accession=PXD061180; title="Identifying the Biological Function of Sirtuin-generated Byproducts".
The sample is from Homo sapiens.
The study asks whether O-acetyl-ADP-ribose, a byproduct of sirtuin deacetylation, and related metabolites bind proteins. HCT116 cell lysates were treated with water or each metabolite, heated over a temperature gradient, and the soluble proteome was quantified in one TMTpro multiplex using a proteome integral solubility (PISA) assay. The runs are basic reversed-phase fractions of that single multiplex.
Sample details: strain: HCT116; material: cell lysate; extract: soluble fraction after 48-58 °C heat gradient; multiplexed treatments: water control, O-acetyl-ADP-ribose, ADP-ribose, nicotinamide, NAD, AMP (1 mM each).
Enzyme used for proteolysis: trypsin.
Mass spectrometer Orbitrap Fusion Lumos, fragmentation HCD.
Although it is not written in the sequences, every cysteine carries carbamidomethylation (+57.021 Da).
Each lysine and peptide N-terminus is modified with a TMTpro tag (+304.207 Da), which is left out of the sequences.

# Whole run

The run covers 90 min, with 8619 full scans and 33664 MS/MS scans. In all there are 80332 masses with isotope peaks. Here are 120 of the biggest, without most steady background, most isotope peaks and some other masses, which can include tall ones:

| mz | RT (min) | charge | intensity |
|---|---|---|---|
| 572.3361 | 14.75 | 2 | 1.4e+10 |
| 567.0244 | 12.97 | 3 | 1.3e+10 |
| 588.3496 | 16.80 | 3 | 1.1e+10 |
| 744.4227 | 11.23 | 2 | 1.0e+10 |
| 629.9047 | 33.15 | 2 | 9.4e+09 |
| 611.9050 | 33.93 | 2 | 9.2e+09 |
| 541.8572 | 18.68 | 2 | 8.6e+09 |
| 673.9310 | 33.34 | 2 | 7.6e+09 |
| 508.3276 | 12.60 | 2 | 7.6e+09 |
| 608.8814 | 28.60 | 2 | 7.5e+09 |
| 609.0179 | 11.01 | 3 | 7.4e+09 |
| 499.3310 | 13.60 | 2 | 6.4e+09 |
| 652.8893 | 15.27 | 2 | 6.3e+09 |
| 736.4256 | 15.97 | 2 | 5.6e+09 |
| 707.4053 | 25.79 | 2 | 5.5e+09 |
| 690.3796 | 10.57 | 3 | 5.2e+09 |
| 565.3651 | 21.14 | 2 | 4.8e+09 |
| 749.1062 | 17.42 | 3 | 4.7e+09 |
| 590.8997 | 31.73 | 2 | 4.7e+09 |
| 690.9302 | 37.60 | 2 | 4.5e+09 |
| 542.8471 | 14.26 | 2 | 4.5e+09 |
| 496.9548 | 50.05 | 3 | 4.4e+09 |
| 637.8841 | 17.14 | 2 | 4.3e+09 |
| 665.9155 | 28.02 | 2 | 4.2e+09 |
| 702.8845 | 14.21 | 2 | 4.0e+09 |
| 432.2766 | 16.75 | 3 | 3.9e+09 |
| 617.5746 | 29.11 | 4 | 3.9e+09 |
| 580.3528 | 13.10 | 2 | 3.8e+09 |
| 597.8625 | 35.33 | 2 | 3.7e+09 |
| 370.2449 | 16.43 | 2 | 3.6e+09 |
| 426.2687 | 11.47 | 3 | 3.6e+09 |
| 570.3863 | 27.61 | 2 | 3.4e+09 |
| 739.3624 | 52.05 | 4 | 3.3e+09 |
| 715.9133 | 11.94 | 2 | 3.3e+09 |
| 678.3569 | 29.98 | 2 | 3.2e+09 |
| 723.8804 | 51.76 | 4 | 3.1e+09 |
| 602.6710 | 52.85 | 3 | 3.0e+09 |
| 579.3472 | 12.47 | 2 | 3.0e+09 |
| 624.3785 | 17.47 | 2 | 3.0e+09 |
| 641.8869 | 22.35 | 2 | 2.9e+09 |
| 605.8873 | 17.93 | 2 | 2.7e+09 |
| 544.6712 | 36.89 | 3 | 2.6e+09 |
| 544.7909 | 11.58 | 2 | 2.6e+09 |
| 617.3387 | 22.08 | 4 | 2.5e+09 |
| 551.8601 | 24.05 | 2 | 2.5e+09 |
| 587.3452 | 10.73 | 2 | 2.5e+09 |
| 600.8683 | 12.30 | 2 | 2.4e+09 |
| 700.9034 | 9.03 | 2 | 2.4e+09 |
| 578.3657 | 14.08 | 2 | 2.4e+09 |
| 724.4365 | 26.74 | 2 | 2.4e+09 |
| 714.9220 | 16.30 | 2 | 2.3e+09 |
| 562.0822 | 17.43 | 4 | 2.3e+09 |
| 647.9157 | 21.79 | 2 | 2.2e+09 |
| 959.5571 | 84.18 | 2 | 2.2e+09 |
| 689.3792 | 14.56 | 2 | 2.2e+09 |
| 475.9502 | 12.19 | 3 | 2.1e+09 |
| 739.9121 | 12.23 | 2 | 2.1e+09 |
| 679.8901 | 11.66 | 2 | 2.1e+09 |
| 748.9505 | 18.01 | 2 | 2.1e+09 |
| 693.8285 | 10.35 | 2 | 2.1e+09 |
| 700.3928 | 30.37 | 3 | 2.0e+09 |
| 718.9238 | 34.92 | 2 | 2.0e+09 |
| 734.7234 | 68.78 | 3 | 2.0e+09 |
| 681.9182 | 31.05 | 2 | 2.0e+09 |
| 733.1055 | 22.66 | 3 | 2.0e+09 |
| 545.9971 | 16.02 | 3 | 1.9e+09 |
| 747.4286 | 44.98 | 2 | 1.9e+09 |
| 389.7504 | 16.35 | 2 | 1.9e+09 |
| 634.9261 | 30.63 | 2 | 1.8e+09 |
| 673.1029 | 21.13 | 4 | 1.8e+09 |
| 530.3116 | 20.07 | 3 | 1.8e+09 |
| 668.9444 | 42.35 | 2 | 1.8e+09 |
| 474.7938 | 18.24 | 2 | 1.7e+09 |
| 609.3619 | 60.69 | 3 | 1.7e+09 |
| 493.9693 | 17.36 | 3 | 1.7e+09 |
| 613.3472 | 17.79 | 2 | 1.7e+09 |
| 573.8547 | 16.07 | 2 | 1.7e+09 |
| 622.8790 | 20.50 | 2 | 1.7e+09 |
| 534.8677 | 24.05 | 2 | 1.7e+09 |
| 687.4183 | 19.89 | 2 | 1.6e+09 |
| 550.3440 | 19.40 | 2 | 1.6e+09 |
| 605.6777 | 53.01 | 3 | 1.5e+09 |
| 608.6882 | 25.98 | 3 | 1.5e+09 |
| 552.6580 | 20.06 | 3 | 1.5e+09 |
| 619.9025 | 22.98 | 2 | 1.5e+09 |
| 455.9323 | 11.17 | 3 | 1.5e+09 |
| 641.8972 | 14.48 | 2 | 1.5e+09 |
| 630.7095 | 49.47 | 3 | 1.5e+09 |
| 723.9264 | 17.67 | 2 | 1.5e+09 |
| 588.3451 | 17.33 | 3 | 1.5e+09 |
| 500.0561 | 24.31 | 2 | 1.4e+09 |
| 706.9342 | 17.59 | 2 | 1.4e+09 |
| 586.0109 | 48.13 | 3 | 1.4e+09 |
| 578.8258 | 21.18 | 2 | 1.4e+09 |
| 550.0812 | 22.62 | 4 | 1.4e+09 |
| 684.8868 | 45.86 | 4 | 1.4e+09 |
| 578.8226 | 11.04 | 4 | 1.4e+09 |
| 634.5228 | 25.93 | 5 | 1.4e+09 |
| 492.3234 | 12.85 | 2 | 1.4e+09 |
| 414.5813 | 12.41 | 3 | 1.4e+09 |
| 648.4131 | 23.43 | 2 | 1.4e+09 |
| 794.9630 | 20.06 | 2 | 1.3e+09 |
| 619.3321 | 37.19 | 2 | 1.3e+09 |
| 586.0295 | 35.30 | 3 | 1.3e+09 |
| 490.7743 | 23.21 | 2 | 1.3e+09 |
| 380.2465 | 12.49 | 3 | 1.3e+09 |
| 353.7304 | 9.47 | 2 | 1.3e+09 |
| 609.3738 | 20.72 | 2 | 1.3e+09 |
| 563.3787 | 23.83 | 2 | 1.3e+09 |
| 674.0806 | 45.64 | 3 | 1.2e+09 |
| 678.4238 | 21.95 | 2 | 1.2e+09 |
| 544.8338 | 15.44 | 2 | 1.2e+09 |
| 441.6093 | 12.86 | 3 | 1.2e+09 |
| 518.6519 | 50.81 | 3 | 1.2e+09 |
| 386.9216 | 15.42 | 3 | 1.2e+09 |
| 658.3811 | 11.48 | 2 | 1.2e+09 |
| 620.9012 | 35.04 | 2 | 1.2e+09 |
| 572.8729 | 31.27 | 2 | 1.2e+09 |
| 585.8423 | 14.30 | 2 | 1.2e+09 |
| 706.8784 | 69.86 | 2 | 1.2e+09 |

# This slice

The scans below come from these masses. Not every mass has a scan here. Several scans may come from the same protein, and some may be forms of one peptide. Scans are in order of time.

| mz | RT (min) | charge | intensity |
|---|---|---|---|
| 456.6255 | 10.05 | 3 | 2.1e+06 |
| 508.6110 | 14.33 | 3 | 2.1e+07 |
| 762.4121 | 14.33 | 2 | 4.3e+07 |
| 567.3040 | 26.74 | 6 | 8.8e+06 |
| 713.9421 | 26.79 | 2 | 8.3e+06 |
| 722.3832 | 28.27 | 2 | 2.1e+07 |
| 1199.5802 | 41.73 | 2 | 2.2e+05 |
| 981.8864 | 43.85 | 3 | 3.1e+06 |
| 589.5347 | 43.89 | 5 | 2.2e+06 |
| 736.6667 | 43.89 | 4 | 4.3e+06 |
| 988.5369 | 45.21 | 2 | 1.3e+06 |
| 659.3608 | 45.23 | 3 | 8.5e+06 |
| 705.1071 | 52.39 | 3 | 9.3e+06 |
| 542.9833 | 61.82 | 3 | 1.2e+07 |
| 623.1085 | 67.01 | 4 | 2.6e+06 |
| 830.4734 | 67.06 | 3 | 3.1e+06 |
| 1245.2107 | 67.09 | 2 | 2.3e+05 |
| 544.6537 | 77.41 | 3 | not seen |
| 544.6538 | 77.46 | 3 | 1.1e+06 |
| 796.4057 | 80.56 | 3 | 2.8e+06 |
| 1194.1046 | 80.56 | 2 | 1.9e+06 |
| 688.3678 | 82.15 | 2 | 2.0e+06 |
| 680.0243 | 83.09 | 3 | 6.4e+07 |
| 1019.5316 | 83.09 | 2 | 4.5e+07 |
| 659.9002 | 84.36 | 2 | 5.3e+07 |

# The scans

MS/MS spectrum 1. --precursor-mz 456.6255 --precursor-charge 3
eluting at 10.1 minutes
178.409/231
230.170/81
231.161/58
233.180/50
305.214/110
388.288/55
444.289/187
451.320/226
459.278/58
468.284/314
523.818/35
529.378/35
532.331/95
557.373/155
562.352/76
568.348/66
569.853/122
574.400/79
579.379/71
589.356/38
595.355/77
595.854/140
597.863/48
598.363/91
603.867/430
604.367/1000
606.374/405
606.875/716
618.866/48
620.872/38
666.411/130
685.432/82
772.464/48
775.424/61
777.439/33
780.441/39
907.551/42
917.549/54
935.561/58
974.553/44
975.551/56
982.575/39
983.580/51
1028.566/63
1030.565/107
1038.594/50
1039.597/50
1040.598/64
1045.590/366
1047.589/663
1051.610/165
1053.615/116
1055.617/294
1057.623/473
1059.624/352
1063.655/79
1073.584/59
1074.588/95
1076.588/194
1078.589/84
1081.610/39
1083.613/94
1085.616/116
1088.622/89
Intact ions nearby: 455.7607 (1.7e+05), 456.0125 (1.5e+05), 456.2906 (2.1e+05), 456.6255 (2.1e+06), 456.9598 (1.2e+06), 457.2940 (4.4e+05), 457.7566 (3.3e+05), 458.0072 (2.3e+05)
Marked peaks: y1 (451.320); b2-NH3 (557.373); y4 (666.411); whole tag (305.214); b3-NH3 (685.432); b2 (574.400); y3-NH3 (562.352); y3 (579.379); b6 2+ (459.278); b6 (917.549); b4-NH3 (772.464); y5-NH3 (777.439)
Matches: {"IRQSGAK": "highly likely"}
Protein: Pre-mRNA cleavage complex 2 protein Pcf11 (PCF11, O94913)

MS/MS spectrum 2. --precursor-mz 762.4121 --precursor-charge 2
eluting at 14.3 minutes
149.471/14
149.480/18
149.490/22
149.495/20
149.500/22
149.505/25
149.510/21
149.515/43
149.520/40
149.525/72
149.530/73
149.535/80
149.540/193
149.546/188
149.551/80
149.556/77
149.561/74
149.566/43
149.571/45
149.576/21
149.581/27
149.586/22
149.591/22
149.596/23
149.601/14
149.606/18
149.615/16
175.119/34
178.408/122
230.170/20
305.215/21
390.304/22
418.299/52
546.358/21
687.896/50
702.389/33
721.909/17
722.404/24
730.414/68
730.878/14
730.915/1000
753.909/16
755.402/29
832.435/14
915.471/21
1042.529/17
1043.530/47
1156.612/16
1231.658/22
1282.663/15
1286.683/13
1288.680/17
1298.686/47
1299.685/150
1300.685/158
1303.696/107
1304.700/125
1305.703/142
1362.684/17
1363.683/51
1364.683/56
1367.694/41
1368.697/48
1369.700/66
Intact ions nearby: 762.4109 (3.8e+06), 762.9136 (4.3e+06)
Marked peaks: p-CH4SO 2+ (730.414); b1 (418.299); y1 (175.119); y7 (702.389); a1 (390.304); whole tag (305.215); b2 (546.358); y10-CH4SO (1042.529); p-NH3 2+ (753.909)
Matches: {"LQM[Oxidation]EGVSVGQR": "highly likely"}
Protein: Tetratricopeptide repeat protein 38 (TTC38, Q5R3I4)

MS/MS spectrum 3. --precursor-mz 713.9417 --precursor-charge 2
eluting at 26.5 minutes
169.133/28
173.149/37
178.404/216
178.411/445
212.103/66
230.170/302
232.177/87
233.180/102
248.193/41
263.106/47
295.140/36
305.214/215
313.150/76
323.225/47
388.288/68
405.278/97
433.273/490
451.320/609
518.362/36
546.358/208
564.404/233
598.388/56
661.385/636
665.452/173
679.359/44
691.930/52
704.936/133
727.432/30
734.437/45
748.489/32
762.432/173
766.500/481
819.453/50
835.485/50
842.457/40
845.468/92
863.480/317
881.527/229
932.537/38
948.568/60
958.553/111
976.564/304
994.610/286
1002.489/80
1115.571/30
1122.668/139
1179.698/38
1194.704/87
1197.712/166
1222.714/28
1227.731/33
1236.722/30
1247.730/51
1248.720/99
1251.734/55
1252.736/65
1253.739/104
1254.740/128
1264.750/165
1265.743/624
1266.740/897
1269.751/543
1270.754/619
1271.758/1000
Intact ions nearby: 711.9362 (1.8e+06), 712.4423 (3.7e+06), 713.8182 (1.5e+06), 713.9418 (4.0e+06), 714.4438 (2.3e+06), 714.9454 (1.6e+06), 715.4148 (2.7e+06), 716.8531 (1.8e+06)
Marked peaks: b3 (661.385); y1 (451.320); b1 (433.273); y4 (766.500); b5 (863.480); b6 (976.564); y6 (994.610); y2 (564.404); y5 (881.527); whole tag (305.214); b2 (546.358); y3 (665.452); b4 (762.432); p-H2O 2+ (704.936); b6-H2O (958.553); a1 (405.278); b5-H2O (845.468); a6 (948.568); a5 (835.485); a4 (734.437); a2 (518.362); y4-H2O (748.489)
Matches: {"QLDTTLK": "almost certain"}
Protein: Guanine nucleotide exchange factor VAV2 (VAV2, P52735)

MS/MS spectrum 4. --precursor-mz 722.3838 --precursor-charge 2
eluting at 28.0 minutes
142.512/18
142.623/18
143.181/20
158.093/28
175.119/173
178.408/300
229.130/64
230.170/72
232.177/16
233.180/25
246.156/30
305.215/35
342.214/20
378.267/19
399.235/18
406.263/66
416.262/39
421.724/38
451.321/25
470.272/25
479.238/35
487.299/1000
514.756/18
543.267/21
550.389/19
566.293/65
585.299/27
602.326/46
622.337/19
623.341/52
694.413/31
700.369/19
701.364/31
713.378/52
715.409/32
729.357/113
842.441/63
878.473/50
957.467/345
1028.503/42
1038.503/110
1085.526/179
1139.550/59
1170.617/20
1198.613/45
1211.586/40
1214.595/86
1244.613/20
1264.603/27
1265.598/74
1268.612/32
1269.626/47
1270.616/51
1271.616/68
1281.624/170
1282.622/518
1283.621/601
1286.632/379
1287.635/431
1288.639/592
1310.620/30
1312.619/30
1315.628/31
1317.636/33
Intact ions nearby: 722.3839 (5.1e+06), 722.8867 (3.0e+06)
Marked peaks: y5 (487.299); b5 (957.467); b7 (1085.526); y1 (175.119); b3 (729.357); y9 (1038.503); b1 (406.263); b2 (566.293); y2-NH3 (229.130); b4 (842.441); p-H2O 2+ (713.378); y8 (878.473); y6 (602.326); b8 (1198.613); b6 (1028.503); y4 (416.262); whole tag (305.215); y7 (715.409); a3 (701.364); y2 (246.156); y1-NH3 (158.093); y6-NH3 (585.299); y5-NH3 (470.272); a8 (1170.617); y3-NH3 (342.214); a1 (378.267); y4-NH3 (399.235)
Matches: {"TCYLDAGLAR": "almost certain"}
Protein: Large ribosomal subunit protein uL18 (RPL5, P46777)

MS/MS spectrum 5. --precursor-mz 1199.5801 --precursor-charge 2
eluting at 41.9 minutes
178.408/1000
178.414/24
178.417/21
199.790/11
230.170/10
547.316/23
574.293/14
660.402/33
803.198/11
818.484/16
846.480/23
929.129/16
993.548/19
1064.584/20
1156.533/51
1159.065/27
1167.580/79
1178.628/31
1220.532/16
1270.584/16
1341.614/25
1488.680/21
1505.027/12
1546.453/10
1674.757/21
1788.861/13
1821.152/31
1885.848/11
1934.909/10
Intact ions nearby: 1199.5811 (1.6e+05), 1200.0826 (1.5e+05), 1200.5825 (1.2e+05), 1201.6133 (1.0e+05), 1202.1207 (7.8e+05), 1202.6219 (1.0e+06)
Marked peaks: p-CH4SO 2+ (1167.580); y12-CH4SO (1156.533); b3 (660.402); b7 (1178.628); y14-CH4SO (1341.614); b2 (547.316); b4 (846.480); y15-CH4SO (1488.680); y16-CH4SO (1674.757); b6 (1064.584); b5 (993.548); y12 (1220.532); y13-CH4SO (1270.584); a4 (818.484); y5 (574.293)
Matches: {"QNLWFANPGGSNSM[Oxidation]PSQSR": "highly likely"}
Protein: Protein Smaug homolog 2 (SAMD4B, Q5PRF9)

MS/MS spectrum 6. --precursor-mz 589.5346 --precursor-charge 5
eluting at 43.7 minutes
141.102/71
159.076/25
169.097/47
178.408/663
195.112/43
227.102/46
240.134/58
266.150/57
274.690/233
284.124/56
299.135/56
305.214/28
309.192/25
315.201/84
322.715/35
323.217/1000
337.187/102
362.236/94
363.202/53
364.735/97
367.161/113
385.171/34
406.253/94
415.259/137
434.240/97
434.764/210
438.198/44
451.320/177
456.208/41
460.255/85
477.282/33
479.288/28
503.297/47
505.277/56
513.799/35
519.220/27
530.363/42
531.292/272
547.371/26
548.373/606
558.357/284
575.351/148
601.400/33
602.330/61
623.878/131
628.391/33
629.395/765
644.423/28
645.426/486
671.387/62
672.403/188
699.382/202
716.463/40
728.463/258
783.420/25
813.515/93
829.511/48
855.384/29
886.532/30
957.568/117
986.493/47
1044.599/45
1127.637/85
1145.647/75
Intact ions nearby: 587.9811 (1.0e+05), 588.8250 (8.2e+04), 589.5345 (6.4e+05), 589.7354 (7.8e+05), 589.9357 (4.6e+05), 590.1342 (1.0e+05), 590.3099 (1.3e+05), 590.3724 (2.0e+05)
Marked peaks: y3 2+ (323.217); b4 (629.395); y2 (548.373); y3 (645.426); b3 (558.357); int(PPPPAA) (531.292); b5 (728.463); y2 2+ (274.690); y11 2+ (672.403); y1 (451.320); y9 2+ (575.351); y10 2+ (623.878); b8 (957.568); int(PPAA) (337.187); int(PPPAA) (434.240); b1 (362.236); y5 (813.515); int(PPPPA) (460.255); b10-H2O (1127.637); b10 (1145.647); int(AP-CO) (141.102); int(PAA) (240.134); int(APP) (266.150); int(PEG) (284.124); int(PPAAPA) (505.277); int(APPP) (363.202); b6 (829.511); int(AP) (169.097); int(PE) (227.102); b9 (1044.599); int(PP) (195.112); a3 (530.363); int(PEGTA) (456.208); y4 (716.463); int(TPEG) (385.171); a4 (601.400); b7 (886.532); whole tag (305.214); int(TG) (159.076)
Matches: {"GPVAVTGASTPEGTAPPPPAAPAPPK": "almost certain"}
Protein: Nonsense-mediated mRNA decay factor SMG9 (SMG9, Q9H0W8)

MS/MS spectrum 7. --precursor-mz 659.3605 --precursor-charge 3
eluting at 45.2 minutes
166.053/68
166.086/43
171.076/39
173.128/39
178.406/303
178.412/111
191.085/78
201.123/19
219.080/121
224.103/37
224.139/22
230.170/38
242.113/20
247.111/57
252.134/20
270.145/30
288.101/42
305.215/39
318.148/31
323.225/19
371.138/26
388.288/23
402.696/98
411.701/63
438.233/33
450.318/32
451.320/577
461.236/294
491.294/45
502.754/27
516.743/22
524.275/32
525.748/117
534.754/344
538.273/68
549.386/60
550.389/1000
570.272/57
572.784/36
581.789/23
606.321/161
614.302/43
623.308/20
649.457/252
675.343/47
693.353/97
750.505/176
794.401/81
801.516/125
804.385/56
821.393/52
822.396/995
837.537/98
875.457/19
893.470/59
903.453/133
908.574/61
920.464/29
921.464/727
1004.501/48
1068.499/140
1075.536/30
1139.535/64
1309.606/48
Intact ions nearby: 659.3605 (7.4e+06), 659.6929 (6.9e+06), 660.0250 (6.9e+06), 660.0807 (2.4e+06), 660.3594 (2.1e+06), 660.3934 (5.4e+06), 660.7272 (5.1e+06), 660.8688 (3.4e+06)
Marked peaks: y2 (550.389); b4 (822.396); b5 (921.464); y1 (451.320); y3 (649.457); y4 (750.505); b2 (606.321); b6 (1068.499); b5-H2O (903.453); int(M[Oxidation]A) (219.080); y5 (837.537); b3 (693.353); a4 (794.401); int(M[Oxidation]A-CO) (191.085); b7 (1139.535); y6 (908.574); a5 (893.470); int(VM[Oxidation]) (247.111); b4-H2O (804.385); b6-CH4SO (1004.501); b9-H2O (1309.606); b3-H2O (675.343); b1 (491.294); whole tag (305.215); int(TV-CO) (173.128); int(VM[Oxidation]A) (318.148); b7-CH4SO (1075.536); int(TV) (201.123)
Matches: {"WDSEVM[Oxidation]ASTVVK": "almost certain"}
Protein: NAD(P)H-hydrate epimerase (NAXE, Q8NCW5)

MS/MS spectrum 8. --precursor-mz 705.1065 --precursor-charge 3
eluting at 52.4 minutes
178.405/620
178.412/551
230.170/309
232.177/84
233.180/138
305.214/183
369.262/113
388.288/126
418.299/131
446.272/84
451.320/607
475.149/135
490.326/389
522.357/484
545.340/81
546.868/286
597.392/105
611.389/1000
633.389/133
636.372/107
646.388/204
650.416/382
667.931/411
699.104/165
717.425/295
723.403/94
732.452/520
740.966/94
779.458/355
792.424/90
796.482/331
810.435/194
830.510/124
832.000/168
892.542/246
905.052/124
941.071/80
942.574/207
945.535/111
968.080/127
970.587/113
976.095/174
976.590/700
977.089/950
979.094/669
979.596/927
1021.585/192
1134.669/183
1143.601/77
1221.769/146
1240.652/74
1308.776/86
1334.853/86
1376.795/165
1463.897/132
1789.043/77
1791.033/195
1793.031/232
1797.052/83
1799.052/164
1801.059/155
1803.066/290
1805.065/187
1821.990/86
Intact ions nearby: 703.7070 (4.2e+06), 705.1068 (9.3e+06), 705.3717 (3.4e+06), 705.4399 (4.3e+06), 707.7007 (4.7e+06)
Marked peaks: b5 2+ (611.389); y1 (451.320); b7 2+ (732.452); y2 (522.357); b6 2+ (667.931); b3 2+ (490.326); y3 (650.416); y4 (779.458); b8 2+ (796.482); b4 2+ (546.868); y5 (892.542); y6 (1021.585); whole tag (305.214); y7 (1134.669); b9 2+ (832.000); p-H2O 3+ (699.104); y9 (1376.795); b5 (1221.769); y3-NH3 (633.389); b7 (1463.897); b1 2+ (369.262); b6 (1334.853)
Matches: {"KLELELEQAK": "almost certain"}
Protein: Pre-mRNA cleavage complex 2 protein Pcf11 (PCF11, O94913)

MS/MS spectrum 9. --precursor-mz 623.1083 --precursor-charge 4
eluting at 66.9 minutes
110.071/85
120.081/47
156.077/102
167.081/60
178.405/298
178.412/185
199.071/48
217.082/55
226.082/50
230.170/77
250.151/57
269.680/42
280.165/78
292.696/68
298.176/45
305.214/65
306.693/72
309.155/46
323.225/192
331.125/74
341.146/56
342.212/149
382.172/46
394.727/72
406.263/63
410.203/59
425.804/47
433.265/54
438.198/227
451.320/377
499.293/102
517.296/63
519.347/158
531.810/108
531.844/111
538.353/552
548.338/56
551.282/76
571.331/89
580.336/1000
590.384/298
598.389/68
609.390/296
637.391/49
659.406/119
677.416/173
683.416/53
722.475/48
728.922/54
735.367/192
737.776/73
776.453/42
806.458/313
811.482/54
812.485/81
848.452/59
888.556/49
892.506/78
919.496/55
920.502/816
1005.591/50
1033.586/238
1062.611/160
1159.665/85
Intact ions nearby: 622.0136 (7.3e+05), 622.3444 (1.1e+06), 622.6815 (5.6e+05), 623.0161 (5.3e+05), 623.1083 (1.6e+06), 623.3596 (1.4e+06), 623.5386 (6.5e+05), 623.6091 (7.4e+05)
Marked peaks: y9 2+ (580.336); b6 (920.502); y2 (538.353); y1 (451.320); b5 (806.458); b3 (590.384); y3 (609.390); b7 (1033.586); int(PPGGE) (438.198); b4 (677.416); y8 (1062.611); b2 (519.347); b4-H2O (659.406); y8 2+ (531.810); y9-H2O 2+ (571.331); y9 (1159.665); int(IPS-H2O) (280.165); a6 (892.506); int(PPGGEL) (551.282); int(SEN) (331.125); whole tag (305.214); b1 (406.263); int(PGGE) (341.146); int(SE) (217.082); y12 2+ (728.922); a7 (1005.591); y4 (722.475); int(SE-H2O) (199.071); int(PPGG) (309.155); int(IPS) (298.176); y13-H2O 2+ (776.453); y2 2+ (269.680)
Matches: {"TLASENIPSLPPGGELASK": "almost certain"}
Protein: Protein phosphatase 1A (PPM1A, P35813)

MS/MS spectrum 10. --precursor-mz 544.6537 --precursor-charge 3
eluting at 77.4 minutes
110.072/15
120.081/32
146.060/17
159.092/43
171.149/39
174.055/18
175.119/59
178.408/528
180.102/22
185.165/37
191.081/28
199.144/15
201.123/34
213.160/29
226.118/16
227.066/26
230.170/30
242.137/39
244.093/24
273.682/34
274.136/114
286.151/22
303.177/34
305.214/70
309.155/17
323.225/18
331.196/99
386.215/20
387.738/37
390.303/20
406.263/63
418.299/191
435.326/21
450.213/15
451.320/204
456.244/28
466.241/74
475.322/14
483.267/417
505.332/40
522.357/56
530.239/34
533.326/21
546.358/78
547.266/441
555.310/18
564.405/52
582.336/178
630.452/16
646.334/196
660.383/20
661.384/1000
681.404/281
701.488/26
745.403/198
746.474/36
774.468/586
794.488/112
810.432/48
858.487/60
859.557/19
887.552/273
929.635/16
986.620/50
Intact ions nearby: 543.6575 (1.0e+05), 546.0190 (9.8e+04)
Marked peaks: b3 (661.384); b4 (774.468); y4 (547.266); y4-CH4SO (483.267); y6-CH4SO (681.404); b5 (887.552); y6 (745.403); y5 (646.334); b1 (418.299); y5-CH4SO (582.336); y4 2+ (274.136); y7-CH4SO (794.488); b2 (546.358); whole tag (305.214); y7 (858.487); y1 (175.119); b6 (986.620); y4-CH4SO 2+ (242.137); int(VV-CO) (171.149); int(LV-CO) (185.165); a4 (746.474); y2 (303.177); y4-NH3 (530.239); int(LV) (213.160); int(QD) (244.093); y2-NH3 (286.151); y3-CH4SO (386.215); a1 (390.303); a5 (859.557); y3 (450.213); int(VV) (199.144)
Matches: {"LQDLLVVPM[Oxidation]QR": "almost certain"}
Protein: Guanine nucleotide exchange factor VAV2 (VAV2, P52735)

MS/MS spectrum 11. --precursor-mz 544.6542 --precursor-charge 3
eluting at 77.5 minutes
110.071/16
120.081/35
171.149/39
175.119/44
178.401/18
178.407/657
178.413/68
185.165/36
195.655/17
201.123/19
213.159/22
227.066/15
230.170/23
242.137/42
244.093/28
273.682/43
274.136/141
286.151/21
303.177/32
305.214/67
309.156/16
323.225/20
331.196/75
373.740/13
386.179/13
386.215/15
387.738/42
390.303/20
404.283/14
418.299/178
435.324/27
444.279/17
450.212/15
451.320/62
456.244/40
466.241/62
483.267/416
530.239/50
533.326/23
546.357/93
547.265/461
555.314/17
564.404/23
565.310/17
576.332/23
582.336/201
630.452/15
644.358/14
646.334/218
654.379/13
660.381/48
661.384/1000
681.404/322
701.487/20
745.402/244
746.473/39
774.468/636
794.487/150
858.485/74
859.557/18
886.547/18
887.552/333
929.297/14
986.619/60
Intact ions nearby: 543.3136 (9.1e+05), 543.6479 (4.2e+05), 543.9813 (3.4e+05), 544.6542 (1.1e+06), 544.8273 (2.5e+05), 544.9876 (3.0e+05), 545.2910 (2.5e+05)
Same precursor as scan 10 and at about the same time. Recurring here: scan 10's y1, y2, y3, y4, y4 2+, y5, y6 and y7.
Marked peaks: b3 (661.384); b4 (774.468); y4 (547.265); y4-CH4SO (483.267); b5 (887.552); y6-CH4SO (681.404); y6 (745.402); y5 (646.334); y5-CH4SO (582.336); b1 (418.299); y7-CH4SO (794.487); y4 2+ (274.136); b2 (546.357); y7 (858.485); whole tag (305.214); b6 (986.619); y4-NH3 (530.239); y1 (175.119); y4-CH4SO 2+ (242.137); a4 (746.473); int(LV-CO) (185.165); y2 (303.177); int(QD) (244.093); int(LV) (213.159); y2-NH3 (286.151); a1 (390.303); a5 (859.557); y3 (450.212); y3-CH4SO (386.215); b3-NH3 (644.358)
Matches: {"LQDLLVVPM[Oxidation]QR": "almost certain"}
Protein: Guanine nucleotide exchange factor VAV2 (VAV2, P52735)

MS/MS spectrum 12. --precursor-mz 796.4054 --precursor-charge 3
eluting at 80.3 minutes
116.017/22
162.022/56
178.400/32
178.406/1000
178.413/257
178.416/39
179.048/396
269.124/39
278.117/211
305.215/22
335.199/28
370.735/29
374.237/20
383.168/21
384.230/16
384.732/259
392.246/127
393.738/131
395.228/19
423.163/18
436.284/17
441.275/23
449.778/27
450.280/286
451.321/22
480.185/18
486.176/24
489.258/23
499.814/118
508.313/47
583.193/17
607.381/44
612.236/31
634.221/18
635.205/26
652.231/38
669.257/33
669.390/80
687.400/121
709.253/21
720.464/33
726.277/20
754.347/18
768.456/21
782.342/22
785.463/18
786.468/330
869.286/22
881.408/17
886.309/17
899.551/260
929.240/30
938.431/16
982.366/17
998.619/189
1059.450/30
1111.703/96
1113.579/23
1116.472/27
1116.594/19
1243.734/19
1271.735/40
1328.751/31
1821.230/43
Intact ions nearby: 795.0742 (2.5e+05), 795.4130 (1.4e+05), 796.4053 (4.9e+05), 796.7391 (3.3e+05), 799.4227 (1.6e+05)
Marked peaks: y1 (179.048); b5 (786.468); b6 (899.551); y2 (278.117); b7 (998.619); b1 (392.246); b4 (687.400); b8 (1111.703); b4-H2O (669.390); int(PPTVL) (508.313); int(PPTVLV) (607.381); b9 (1271.735); int(PGN) (269.124); b10 (1328.751); y11 (1059.450); y12 (1116.472); whole tag (305.215); int(PGNN) (383.168); b5-H2O (768.456); int(PPTV) (395.228); a9 (1243.734)
Matches: {"SPPTVLVICGPGNNGGDGLVC": "almost certain"}
Protein: NAD(P)H-hydrate epimerase (NAXE, Q8NCW5)

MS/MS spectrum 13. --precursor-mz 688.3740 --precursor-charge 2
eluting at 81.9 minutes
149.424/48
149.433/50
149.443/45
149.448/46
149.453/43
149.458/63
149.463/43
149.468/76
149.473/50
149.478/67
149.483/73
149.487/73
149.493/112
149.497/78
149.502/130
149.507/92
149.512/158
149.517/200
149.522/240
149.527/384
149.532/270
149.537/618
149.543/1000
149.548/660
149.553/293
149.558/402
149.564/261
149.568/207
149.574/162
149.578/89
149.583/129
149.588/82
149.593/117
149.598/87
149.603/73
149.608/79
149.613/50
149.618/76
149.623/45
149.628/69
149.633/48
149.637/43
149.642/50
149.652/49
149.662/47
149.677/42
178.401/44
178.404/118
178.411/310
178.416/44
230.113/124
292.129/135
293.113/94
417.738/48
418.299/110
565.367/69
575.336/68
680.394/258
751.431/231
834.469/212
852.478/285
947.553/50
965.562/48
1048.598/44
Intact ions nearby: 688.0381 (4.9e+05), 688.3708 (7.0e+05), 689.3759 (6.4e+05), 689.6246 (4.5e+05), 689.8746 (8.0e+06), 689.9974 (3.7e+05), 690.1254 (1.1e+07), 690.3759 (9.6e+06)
Marked peaks: b5 (852.478); b3 (680.394); b4 (751.431); b5-H2O (834.469); y2-H2O (292.129); b1 (418.299); y2-NH3 (293.113); b2 (565.367); b6-H2O (947.553); b6 (965.562); b7-H2O (1048.598)
Matches: {"LFDATLTQY": "highly likely"}
Protein: Tetratricopeptide repeat protein 38 (TTC38, Q5R3I4)

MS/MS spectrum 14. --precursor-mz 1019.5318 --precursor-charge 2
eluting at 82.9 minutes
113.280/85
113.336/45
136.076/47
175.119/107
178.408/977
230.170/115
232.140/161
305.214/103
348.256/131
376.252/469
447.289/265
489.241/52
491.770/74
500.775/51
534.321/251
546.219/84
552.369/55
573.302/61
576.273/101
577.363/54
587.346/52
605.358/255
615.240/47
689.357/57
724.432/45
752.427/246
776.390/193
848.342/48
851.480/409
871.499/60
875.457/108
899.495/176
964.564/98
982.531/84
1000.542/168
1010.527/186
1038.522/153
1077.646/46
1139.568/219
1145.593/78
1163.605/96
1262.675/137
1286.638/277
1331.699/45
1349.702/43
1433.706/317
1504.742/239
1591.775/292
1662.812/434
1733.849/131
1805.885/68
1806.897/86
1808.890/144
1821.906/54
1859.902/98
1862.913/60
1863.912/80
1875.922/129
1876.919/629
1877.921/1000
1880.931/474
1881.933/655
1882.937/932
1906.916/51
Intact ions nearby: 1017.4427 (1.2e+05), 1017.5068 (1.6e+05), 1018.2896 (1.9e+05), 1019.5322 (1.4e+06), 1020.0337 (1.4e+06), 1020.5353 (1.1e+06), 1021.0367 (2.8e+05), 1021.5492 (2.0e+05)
Marked peaks: b1 (376.252); y15 (1662.812); y12 (1433.706); y14 (1591.775); y11 (1286.638); b2 (447.289); b4 (605.358); b3 (534.321); b5 (752.427); y13 (1504.742); y10 (1139.568); y7 (776.390); p-H2O 2+ (1010.527); b6 (899.495); b7 (1000.542); y2 (232.140); y9 (1038.522); b9 (1262.675); a1 (348.256); y8 (875.457); y1 (175.119); whole tag (305.214); y5 (576.273); b8 (1163.605); b7-H2O (982.531); b8-H2O (1145.593); a6 (871.499); y6 (689.357); a4 (577.363); b4-H2O (587.346); y4 (489.241); Y immonium (136.076); b10-H2O (1331.699); a5 (724.432); b10 (1349.702)
Matches: {"AASAFFTYVSLSQEGR": "almost certain"}
Protein: Cytosolic acyl coenzyme A thioester hydrolase (ACOT7, O00154)

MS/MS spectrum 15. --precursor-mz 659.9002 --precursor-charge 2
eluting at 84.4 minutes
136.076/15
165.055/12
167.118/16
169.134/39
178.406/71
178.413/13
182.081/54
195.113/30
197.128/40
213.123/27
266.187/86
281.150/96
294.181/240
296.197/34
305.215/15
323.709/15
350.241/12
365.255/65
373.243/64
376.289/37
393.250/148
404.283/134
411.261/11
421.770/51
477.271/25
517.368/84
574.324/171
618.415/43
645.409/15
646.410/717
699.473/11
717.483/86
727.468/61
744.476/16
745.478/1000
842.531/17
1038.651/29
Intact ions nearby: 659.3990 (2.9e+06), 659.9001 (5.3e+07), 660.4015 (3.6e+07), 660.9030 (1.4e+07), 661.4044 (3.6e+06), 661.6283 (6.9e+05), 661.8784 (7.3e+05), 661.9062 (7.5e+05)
Marked peaks: b4 (745.478); b3 (646.410); int(VPP) (294.181); y5 (574.324); int(VPPV) (393.250); b1 (404.283); y2 (281.150); a4 (717.483); b2 (517.368); b4-H2O (727.468); y1 (182.081); a3 (618.415); int(VP) (197.128); int(VP-CO) (169.134); a1 (376.289); int(PVV) (296.197); int(PP) (195.113); b7 (1038.651); y4 (477.271); b5 (842.531); int(PP-CO) (167.118); whole tag (305.215); Y immonium (136.076)
Matches: {"VLEVPPVVY": "almost certain"}
Protein: Cytosolic acyl coenzyme A thioester hydrolase (ACOT7, O00154)

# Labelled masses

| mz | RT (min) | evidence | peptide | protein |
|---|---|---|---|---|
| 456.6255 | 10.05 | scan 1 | IRQSGAK | PCF11 |
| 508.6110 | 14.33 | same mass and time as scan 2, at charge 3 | LQM[Oxidation]EGVSVGQR | TTC38 |
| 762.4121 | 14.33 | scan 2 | LQM[Oxidation]EGVSVGQR | TTC38 |
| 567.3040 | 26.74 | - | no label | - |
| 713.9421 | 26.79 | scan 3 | QLDTTLK | VAV2 |
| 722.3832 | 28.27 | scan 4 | TCYLDAGLAR | RPL5 |
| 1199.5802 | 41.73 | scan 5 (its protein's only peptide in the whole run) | QNLWFANPGGSNSM[Oxidation]PSQSR | SAMD4B (rests on one peptide) |
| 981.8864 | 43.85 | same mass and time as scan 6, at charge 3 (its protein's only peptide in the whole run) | GPVAVTGASTPEGTAPPPPAAPAPPK | SMG9 (rests on one peptide) |
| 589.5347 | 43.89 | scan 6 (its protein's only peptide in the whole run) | GPVAVTGASTPEGTAPPPPAAPAPPK | SMG9 (rests on one peptide) |
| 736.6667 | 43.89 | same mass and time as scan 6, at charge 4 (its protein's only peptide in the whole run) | GPVAVTGASTPEGTAPPPPAAPAPPK | SMG9 (rests on one peptide) |
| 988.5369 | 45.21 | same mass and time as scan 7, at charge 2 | WDSEVM[Oxidation]ASTVVK | NAXE |
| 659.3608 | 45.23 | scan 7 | WDSEVM[Oxidation]ASTVVK | NAXE |
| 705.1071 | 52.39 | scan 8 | KLELELEQAK | PCF11 |
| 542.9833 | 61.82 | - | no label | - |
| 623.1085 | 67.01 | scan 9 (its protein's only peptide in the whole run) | TLASENIPSLPPGGELASK | PPM1A (rests on one peptide) |
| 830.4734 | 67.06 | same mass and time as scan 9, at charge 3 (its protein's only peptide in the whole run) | TLASENIPSLPPGGELASK | PPM1A (rests on one peptide) |
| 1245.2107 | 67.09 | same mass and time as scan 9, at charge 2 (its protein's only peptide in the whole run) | TLASENIPSLPPGGELASK | PPM1A (rests on one peptide) |
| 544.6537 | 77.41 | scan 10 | LQDLLVVPM[Oxidation]QR | VAV2 |
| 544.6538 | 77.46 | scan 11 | LQDLLVVPM[Oxidation]QR | VAV2 |
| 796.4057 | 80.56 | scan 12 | SPPTVLVICGPGNNGGDGLVC | NAXE |
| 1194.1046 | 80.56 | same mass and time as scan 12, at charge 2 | SPPTVLVICGPGNNGGDGLVC | NAXE |
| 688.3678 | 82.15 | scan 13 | LFDATLTQY | TTC38 |
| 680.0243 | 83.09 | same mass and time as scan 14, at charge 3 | AASAFFTYVSLSQEGR | ACOT7 |
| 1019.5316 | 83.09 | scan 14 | AASAFFTYVSLSQEGR | ACOT7 |
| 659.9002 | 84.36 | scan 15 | VLEVPPVVY | ACOT7 |

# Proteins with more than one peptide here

- Scans 1 and 8: 2 peptides of Pre-mRNA cleavage complex 2 protein Pcf11 (PCF11, O94913). These scans cover residues 222-231 and 521-527 of its 1555 residues.
- Scans 2 and 13: 2 peptides of Tetratricopeptide repeat protein 38 (TTC38, Q5R3I4). These scans cover residues 30-38 and 302-312 of its 469 residues.
- Scans 3, 10 and 11: 2 peptides of Guanine nucleotide exchange factor VAV2 (VAV2, P52735). These scans cover residues 325-335 and 758-764 of its 878 residues.
- Scans 7 and 12: 2 peptides of NAD(P)H-hydrate epimerase (NAXE, Q8NCW5). These scans cover residues 47-58 and 107-127 of its 288 residues.
- Scans 14 and 15: 2 peptides of Cytosolic acyl coenzyme A thioester hydrolase (ACOT7, O00154). These scans cover residues 173-181 and 325-340 of its 380 residues.